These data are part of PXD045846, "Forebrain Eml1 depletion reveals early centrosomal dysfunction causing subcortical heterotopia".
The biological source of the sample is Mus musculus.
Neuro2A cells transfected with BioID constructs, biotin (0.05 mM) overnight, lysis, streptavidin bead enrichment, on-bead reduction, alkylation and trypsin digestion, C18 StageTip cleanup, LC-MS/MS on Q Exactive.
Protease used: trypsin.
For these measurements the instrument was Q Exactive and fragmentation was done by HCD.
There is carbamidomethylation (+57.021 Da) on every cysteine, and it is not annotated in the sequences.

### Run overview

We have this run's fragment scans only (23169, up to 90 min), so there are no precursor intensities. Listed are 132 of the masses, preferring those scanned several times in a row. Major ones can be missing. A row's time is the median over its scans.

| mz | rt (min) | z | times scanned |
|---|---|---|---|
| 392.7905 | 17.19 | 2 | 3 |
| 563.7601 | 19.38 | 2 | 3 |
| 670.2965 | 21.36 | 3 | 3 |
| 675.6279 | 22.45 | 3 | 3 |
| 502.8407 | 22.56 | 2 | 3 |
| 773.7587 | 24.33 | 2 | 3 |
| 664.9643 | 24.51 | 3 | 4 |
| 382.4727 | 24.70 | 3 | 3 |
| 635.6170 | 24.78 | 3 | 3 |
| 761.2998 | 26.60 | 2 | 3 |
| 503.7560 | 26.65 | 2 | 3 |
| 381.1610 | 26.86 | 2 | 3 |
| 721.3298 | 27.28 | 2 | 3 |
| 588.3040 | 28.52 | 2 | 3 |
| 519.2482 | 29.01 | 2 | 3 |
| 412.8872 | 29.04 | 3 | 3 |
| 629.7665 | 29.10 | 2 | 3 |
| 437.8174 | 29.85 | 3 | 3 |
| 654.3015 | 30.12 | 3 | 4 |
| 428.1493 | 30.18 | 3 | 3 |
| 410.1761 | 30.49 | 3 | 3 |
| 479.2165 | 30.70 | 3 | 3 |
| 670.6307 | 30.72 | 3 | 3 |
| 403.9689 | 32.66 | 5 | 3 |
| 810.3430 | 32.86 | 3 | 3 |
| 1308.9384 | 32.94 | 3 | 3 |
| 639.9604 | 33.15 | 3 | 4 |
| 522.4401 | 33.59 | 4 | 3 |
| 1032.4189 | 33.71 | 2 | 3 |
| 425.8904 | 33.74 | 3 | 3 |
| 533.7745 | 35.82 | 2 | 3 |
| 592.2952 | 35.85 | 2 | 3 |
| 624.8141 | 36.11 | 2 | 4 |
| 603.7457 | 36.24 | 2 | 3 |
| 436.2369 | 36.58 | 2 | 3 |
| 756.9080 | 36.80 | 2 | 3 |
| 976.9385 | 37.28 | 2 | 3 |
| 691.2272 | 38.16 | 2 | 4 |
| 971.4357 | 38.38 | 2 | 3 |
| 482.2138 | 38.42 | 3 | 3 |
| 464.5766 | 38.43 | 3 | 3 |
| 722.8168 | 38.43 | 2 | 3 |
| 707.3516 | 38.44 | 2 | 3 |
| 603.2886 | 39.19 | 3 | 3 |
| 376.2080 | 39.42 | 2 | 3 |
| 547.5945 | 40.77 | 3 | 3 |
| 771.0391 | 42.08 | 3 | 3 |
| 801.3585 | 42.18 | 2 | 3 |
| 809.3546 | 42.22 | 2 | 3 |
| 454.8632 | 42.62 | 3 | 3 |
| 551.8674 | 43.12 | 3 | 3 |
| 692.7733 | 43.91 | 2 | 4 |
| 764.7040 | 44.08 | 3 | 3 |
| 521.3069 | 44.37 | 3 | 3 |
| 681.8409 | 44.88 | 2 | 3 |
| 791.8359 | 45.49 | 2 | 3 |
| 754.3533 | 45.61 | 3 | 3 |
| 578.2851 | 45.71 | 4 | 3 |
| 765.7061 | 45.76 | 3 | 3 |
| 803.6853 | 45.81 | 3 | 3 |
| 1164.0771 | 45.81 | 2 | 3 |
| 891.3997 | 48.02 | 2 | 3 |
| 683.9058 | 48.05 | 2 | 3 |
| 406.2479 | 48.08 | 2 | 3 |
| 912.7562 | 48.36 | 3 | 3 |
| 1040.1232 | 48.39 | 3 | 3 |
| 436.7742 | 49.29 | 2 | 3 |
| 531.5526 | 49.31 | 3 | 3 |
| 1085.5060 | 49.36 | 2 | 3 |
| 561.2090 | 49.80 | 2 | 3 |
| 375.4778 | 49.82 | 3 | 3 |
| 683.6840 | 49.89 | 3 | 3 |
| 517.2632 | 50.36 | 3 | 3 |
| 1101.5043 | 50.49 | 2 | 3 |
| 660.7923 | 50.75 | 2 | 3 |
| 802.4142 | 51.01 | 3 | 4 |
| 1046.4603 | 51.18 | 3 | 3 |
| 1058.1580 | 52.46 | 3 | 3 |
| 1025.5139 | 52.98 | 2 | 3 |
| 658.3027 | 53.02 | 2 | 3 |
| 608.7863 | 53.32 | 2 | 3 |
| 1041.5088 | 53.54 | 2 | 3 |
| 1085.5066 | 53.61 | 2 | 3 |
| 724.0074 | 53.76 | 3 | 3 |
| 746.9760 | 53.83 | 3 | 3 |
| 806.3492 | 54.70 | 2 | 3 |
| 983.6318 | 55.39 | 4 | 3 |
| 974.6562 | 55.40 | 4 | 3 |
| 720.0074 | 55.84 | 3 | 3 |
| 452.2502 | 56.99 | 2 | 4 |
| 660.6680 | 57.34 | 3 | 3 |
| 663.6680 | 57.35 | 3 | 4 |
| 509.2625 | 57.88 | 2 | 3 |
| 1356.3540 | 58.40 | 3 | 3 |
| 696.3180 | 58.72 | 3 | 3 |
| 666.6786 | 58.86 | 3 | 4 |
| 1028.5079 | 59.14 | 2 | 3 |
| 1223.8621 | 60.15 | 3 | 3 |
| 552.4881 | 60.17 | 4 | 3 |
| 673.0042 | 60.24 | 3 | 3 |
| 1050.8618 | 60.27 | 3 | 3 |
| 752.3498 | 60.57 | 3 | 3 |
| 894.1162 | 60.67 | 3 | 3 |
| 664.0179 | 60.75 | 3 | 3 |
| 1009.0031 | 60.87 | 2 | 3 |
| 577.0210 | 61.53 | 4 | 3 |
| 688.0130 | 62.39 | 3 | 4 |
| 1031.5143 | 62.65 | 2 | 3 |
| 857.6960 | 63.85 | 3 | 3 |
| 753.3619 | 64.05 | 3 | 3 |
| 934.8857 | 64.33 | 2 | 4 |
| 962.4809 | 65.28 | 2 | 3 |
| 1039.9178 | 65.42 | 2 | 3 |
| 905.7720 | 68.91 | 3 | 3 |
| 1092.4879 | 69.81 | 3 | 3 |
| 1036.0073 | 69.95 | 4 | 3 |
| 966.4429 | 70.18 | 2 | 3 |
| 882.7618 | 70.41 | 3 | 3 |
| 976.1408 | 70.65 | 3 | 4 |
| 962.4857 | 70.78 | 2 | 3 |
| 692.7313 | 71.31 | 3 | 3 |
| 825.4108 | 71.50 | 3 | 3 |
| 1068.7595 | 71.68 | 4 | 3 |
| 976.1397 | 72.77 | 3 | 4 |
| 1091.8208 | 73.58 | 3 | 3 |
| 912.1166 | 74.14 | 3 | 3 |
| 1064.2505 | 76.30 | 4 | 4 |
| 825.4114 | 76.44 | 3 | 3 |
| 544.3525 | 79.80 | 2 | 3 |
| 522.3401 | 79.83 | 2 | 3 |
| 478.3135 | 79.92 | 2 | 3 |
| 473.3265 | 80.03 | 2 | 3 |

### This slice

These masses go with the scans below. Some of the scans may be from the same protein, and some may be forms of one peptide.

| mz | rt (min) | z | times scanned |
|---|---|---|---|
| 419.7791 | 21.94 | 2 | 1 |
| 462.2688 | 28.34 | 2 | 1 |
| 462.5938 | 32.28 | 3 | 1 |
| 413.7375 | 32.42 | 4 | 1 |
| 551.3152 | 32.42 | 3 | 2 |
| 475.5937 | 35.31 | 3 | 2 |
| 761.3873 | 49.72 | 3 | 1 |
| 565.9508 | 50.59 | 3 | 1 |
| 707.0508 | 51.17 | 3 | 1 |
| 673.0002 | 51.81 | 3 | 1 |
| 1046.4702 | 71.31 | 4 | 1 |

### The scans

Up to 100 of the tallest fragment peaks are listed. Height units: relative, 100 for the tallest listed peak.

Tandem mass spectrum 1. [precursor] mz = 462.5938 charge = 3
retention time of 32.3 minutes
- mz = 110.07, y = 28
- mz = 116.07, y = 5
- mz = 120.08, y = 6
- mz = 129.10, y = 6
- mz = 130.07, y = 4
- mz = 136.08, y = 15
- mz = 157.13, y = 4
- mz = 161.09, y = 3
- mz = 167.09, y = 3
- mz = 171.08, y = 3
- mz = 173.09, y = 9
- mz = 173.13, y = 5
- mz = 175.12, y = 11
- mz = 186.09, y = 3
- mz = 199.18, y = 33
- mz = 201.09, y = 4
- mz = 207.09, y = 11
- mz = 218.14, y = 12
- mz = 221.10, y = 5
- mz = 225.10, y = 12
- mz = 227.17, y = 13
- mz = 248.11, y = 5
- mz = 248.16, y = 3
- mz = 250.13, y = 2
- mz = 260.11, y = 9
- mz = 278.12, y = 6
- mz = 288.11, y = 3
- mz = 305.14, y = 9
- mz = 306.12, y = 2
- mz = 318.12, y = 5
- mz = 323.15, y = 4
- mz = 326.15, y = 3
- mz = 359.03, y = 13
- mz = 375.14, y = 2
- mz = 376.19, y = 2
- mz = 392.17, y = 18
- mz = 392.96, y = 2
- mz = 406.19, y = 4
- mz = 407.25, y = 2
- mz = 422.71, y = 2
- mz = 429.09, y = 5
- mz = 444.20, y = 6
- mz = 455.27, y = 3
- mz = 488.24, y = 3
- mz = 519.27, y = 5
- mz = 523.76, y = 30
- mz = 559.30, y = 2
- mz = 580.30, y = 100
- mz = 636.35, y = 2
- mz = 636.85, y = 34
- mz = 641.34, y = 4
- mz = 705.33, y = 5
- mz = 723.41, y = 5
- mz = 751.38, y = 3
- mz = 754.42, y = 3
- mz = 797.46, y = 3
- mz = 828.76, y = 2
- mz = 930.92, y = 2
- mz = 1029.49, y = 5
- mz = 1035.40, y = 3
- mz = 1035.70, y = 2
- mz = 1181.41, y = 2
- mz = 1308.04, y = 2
Proposed peptides:
1. ILIANRGEIACR, probability 0.99
Fragment ions: 175.12 -> y1+, 186.09 -> int(AN), 199.18 -> a2+, 227.17 -> b2+, 318.12 -> y2-NH3+, 406.19 -> y3+, 422.71 -> y7-NH3++, 455.27 -> int(IANR), 488.24 -> y8++, 519.27 -> y4+, 523.76 -> y9++, 580.30 -> y10++, 636.85 -> y11++, 705.33 -> y6+, 1029.49 -> y9-NH3+

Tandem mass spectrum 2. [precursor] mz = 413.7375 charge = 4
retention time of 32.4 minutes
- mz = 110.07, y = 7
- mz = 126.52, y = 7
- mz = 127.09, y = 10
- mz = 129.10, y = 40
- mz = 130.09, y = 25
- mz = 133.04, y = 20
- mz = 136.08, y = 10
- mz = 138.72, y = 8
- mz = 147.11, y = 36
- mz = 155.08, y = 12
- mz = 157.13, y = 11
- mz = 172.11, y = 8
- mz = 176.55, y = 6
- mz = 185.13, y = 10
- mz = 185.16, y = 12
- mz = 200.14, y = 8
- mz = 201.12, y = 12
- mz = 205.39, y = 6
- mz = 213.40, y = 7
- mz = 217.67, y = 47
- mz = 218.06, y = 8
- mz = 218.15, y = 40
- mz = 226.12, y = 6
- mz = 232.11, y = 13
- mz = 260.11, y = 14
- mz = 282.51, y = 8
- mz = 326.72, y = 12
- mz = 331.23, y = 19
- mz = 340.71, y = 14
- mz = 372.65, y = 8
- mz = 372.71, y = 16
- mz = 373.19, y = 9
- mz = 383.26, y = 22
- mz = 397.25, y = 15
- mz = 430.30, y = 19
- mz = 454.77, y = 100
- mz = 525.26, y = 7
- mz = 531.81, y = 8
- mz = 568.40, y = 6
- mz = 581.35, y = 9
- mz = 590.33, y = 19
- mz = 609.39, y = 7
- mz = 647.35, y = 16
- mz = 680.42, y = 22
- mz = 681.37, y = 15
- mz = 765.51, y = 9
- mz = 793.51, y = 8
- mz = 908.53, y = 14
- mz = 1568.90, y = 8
Proposed peptides:
1. VKRPGAALDPGCVIAK, probability 0.99
Fragment ions: 127.09 -> int(PG-CO), 129.10 -> y1-H2O+, 130.09 -> y1-NH3+, 133.04 -> Imm-C(cam), 147.11 -> y1+, 155.08 -> int(PG), 157.13 -> int(AL-CO), 185.13 -> int(AL), 200.14 -> y2-H2O+, 201.12 -> y2-NH3+, 218.06 -> int(GC), 218.15 -> y2+, 226.12 -> int(PGA), 232.11 -> int(CV-CO), 260.11 -> int(CV), 331.23 -> y3+, 340.71 -> b7++, 372.71 -> y7++, 373.19 -> int(CVI), 397.25 -> b8++, 430.30 -> y4+, 454.77 -> b9++, 525.26 -> int(PGAALD), 531.81 -> b11++, 590.33 -> y5+, 609.39 -> b6+, 647.35 -> y6+, 680.42 -> b7+, 765.51 -> a8+, 793.51 -> b8+, 908.53 -> b9+

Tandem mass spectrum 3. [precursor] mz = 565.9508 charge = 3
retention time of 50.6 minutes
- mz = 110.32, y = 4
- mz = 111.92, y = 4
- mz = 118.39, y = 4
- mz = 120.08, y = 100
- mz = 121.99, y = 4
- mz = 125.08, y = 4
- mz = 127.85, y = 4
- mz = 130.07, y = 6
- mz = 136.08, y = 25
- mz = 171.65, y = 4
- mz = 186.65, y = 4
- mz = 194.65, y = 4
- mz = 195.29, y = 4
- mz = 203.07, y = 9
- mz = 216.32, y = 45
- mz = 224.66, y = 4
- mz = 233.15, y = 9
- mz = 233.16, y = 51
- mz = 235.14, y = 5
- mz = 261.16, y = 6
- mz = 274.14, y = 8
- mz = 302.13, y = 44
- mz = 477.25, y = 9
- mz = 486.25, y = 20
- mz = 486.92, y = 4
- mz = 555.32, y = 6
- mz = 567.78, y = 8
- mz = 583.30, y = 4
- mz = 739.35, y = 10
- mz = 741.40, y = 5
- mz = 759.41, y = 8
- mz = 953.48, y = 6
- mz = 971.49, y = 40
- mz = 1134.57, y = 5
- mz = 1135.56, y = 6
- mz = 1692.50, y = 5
Proposed peptides:
1. FLSDVYPDGFKGHTL, probability 0.90
Fragment ions: 120.08 -> Imm-F, 136.08 -> Imm-Y, 203.07 -> int(SD), 233.15 -> y2+, 233.16 -> a2+, 261.16 -> b2+, 302.13 -> int(SDV), 477.25 -> y9-H2O++, 486.25 -> y9++, 555.32 -> y5+, 567.78 -> y10++, 741.40 -> y7-H2O+, 759.41 -> y7+, 953.48 -> y9-H2O+, 971.49 -> y9+, 1134.57 -> y10+

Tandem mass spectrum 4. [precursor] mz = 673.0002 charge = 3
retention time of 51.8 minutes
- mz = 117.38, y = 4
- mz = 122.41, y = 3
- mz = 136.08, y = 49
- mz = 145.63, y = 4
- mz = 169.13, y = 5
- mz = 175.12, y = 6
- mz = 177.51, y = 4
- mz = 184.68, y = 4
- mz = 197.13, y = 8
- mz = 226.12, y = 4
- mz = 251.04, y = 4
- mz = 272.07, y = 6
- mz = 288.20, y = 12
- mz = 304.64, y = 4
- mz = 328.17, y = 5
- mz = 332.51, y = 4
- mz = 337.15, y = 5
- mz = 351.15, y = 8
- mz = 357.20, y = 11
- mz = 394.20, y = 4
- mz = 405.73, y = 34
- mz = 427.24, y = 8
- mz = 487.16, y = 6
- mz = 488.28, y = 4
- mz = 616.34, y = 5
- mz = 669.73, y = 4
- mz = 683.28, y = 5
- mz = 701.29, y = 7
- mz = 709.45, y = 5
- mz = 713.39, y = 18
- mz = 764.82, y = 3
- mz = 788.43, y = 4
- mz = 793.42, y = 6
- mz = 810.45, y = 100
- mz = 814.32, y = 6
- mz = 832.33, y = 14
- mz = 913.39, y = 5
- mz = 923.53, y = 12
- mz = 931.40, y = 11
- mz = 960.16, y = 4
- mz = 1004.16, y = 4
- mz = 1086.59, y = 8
Proposed peptides:
1. ECSQPVMVYIPPQAELR, probability 0.99
Fragment ions: 136.08 -> Imm-Y, 169.13 -> int(PV-CO), 175.12 -> y1+, 197.13 -> int(PV), 226.12 -> int(QP), 272.07 -> b2-H2O+, 288.20 -> y2+, 328.17 -> int(PVM), 357.20 -> y6++, 394.20 -> int(PPQA), 405.73 -> y7++, 427.24 -> int(PVMV), 487.16 -> b4-H2O+, 488.28 -> y4+, 616.34 -> y5+, 683.28 -> b6-H2O+, 701.29 -> b6+, 713.39 -> y6+, 793.42 -> y7-NH3+, 810.45 -> y7+, 814.32 -> b7-H2O+, 832.33 -> b7+, 913.39 -> b8-H2O+, 923.53 -> y8+, 931.40 -> b8+, 1086.59 -> y9+

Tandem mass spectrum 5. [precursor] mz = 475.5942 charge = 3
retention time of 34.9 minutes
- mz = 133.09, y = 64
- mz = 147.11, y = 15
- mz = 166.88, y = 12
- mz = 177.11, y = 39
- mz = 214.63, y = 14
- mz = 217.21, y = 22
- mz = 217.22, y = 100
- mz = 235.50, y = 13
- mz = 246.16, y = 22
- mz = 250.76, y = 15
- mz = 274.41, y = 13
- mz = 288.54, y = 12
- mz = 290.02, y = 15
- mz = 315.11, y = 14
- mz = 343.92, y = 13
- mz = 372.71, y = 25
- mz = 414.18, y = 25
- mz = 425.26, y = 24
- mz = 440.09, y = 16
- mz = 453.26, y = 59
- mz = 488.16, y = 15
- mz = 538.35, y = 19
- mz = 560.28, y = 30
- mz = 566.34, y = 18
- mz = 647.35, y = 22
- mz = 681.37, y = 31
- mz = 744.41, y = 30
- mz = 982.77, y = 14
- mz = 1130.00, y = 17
Compared with scan 2, the neutral mass is about 227.16 Da lighter. Recurring here: that scan's y1+, y6+ and y7++. Moved by the same mass: that scan's b7+ to 453.26 (b5+ here), b8+ to 566.34 (b6+ here), b9+ to 681.37 (b7+ here).
Proposed peptides:
1. RPGAALDPGCVIAK, probability 0.90
Fragment ions: 147.11 -> y1+, 315.11 -> int(PGC), 372.71 -> y7++, 414.18 -> int(PGCV), 425.26 -> a5+, 453.26 -> b5+, 538.35 -> a6+, 566.34 -> b6+, 647.35 -> y6+, 681.37 -> b7+, 744.41 -> y7+

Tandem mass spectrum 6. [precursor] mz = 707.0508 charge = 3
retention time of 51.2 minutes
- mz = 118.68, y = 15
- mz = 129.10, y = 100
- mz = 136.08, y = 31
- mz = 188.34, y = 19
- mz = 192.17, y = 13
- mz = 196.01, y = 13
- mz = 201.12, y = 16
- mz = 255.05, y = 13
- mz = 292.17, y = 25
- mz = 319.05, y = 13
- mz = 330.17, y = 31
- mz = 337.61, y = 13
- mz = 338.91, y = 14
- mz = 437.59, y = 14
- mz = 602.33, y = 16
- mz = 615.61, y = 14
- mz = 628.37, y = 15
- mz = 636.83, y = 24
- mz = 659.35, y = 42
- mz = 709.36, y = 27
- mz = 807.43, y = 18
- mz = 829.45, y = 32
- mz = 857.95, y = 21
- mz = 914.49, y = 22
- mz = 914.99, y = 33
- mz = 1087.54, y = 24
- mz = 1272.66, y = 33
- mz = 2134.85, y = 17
Proposed peptides:
1. YKITDIIGKEEGLGAENLR, probability 0.90
Fragment ions: 136.08 -> Imm-Y, 292.17 -> b2+, 330.17 -> int(ITD), 602.33 -> y5+, 636.83 -> y12++, 659.35 -> y6+, 807.43 -> y15++, 829.45 -> y8+, 857.95 -> y16++, 914.49 -> y17++, 914.99 -> y17++ M+1, 1087.54 -> y10+, 1272.66 -> y12+

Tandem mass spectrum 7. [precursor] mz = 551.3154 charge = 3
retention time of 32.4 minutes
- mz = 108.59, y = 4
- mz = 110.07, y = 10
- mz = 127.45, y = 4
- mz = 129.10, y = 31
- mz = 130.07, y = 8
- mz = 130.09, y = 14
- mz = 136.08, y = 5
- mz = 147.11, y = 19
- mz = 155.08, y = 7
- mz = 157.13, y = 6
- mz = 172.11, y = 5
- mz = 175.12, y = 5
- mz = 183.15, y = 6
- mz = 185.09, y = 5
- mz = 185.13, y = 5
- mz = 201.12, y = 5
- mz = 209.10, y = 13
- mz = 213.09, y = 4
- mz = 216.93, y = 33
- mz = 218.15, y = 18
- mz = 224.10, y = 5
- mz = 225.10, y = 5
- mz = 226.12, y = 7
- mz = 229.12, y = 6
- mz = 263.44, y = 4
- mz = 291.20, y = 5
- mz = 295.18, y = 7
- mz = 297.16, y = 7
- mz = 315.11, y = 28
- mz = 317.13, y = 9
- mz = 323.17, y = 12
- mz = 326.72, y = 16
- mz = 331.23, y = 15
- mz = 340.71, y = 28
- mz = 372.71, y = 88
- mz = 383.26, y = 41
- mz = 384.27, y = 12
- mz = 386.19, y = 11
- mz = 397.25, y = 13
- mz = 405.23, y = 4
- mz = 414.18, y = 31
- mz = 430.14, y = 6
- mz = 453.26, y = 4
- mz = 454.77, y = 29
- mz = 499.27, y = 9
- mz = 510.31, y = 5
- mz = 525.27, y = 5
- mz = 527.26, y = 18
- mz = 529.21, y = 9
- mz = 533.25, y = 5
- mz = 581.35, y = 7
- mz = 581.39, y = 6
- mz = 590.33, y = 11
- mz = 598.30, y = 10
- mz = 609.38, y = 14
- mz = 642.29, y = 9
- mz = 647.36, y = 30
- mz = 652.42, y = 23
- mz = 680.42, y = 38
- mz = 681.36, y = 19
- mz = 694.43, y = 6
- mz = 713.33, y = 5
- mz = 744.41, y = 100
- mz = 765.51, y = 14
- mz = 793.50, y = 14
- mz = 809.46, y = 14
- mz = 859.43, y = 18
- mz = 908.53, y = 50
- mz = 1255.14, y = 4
Same neutral mass as scan 2, in a different charge state and at about the same time. Recurring here: that scan's b9+, b9++, y1+, y2+, y3+, y5+, y6+ and y7++.
Proposed peptides:
1. VKRPGAALDPGCVIAK, probability 0.99
Fragment ions: 129.10 -> y1-H2O+, 130.09 -> y1-NH3+, 147.11 -> y1+, 155.08 -> int(PG), 157.13 -> int(AL-CO), 185.09 -> int(DP-CO), 185.13 -> int(AL), 201.12 -> y2-NH3+, 213.09 -> int(DP), 218.15 -> y2+, 226.12 -> int(PGA), 229.12 -> int(LD), 297.16 -> int(PGAA), 315.11 -> int(PGC), 317.13 -> int(GCV), 331.23 -> y3+, 340.71 -> b7++, 372.71 -> y7++, 384.27 -> b3+, 397.25 -> b8++, 414.18 -> int(PGCV), 430.14 -> int(DPGC), 454.77 -> b9++, 525.27 -> int(PGAALD), 527.26 -> int(PGCVI), 581.39 -> a6+, 590.33 -> y5+, 598.30 -> int(PGCVIA), 609.38 -> b6+, 647.36 -> y6+, 652.42 -> a7+, 680.42 -> b7+, 744.41 -> y7+, 765.51 -> a8+, 793.50 -> b8+, 859.43 -> y8+, 908.53 -> b9+

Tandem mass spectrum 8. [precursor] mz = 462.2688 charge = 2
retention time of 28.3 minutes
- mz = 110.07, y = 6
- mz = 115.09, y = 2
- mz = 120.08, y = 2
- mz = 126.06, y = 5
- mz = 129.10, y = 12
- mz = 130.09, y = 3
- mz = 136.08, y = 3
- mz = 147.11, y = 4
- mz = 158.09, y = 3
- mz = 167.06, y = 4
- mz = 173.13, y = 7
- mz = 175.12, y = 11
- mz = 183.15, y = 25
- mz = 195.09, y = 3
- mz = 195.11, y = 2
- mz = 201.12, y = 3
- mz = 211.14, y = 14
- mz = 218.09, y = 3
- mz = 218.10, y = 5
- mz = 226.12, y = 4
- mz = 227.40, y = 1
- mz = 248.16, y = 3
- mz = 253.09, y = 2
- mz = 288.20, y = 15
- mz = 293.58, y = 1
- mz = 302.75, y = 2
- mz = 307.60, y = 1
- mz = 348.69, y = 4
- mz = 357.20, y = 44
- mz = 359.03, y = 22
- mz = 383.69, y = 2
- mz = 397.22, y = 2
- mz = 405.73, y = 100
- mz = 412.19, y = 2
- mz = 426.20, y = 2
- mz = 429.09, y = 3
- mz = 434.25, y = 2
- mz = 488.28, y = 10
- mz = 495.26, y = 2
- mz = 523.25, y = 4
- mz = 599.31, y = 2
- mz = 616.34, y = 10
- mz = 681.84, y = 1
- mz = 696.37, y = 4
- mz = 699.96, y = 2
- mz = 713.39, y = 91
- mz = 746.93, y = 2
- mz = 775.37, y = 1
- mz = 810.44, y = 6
Against scan 4, the neutral mass is about 1093.46 Da lighter. The peaks in common include that scan's y1+, y2+, y4+, y5+, y6+, y6++, y7+ and y7++.
Proposed peptides:
1. IPPQAELR, probability 0.99
Fragment ions: 158.09 -> y1-NH3+, 175.12 -> y1+, 183.15 -> a2+, 195.11 -> int(PP), 211.14 -> b2+, 226.12 -> int(PQ), 288.20 -> y2+, 348.69 -> y6-NH3++, 357.20 -> y6++, 397.22 -> y7-NH3++, 405.73 -> y7++, 426.20 -> int(PQAE), 488.28 -> y4+, 523.25 -> int(PPQAE), 599.31 -> y5-NH3+, 616.34 -> y5+, 696.37 -> y6-NH3+, 713.39 -> y6+, 810.44 -> y7+

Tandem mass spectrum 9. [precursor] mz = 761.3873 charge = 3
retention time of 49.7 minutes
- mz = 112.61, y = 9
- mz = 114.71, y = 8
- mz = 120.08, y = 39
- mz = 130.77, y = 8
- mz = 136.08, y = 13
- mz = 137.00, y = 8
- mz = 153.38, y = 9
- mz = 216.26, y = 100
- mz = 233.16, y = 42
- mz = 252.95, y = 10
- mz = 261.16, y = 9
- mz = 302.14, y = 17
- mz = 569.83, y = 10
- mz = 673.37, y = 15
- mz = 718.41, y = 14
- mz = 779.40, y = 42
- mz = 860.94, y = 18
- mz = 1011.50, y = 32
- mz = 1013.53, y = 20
Relative to scan 3, the neutral mass is about 586.31 Da heavier. Shared peaks include scan 3's b2+. Moved by the same mass, divided by the ion's charge: scan 3's y9++ to 779.40 (y14++ here), y10++ to 860.94 (y15++ here).
Proposed peptides:
1. FLSDVYPDGFKGHTLTLSER, probability 0.90
Fragment ions: 120.08 -> Imm-F, 136.08 -> Imm-Y, 233.16 -> a2+, 261.16 -> b2+, 302.14 -> int(SDV), 673.37 -> y12++, 718.41 -> y6+, 779.40 -> y14++, 860.94 -> y15++, 1011.50 -> y18++, 1013.53 -> y9+

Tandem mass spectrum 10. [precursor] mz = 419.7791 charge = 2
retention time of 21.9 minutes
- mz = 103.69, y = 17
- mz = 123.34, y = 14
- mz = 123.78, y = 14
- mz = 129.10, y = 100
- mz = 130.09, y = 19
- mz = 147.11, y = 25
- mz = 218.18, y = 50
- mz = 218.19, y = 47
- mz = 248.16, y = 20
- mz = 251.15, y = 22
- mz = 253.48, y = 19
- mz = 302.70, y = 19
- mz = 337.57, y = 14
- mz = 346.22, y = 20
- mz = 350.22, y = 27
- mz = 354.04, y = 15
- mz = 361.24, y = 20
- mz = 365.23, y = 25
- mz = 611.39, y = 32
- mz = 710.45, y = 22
Proposed peptides:
1. KVHILTK, probability 0.99
Fragment ions: 129.10 -> y1-H2O+, 130.09 -> y1-NH3+, 147.11 -> y1+, 248.16 -> y2+, 350.22 -> int(VHI), 361.24 -> y3+, 365.23 -> b3+, 611.39 -> y5+, 710.45 -> y6+

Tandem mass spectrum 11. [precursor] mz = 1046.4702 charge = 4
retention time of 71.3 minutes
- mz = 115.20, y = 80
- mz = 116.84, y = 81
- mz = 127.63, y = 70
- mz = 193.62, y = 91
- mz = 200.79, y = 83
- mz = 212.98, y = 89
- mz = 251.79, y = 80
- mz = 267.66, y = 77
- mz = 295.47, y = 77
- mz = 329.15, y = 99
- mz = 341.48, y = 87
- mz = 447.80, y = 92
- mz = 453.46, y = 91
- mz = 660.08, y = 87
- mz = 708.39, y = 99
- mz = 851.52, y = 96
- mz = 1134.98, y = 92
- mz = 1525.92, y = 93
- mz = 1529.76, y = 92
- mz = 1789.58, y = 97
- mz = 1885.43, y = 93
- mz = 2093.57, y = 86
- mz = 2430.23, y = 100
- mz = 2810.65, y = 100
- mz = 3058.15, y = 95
Proposed peptides: unassigned

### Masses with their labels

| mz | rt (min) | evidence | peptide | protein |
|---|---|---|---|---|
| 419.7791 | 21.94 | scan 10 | KVHILTK | Pcca |
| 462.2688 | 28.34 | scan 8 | IPPQAELR | Acaca |
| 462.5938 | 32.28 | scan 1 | ILIANRGEIACR | Pcca |
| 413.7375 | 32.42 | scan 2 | VKRPGAALDPGCVIAK | Acaca |
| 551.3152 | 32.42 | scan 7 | VKRPGAALDPGCVIAK | Acaca |
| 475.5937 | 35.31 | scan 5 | RPGAALDPGCVIAK | Acaca |
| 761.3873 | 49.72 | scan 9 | FLSDVYPDGFKGHTLTLSER | Pcca |
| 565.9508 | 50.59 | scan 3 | FLSDVYPDGFKGHTL | Pcca |
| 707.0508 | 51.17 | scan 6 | YKITDIIGKEEGLGAENLR | Acaca |
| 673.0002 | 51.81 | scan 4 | ECSQPVMVYIPPQAELR | Acaca |
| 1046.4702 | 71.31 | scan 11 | unknown | - |

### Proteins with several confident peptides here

- Scans 1, 3, 9 and 10: 4 peptides of Propionyl-CoA carboxylase alpha chain, mitochondrial (Pcca, Q91ZA3). These scans cover residues 62-73, 499-518 and 631-637 of its 724 residues.
- Scans 2, 4, 5, 6, 7 and 8: 5 peptides of Acetyl-CoA carboxylase 1 (Acaca, Q5SWU9). These scans cover residues 801-816, 1779-1797 and 2072-2088 of its 2345 residues.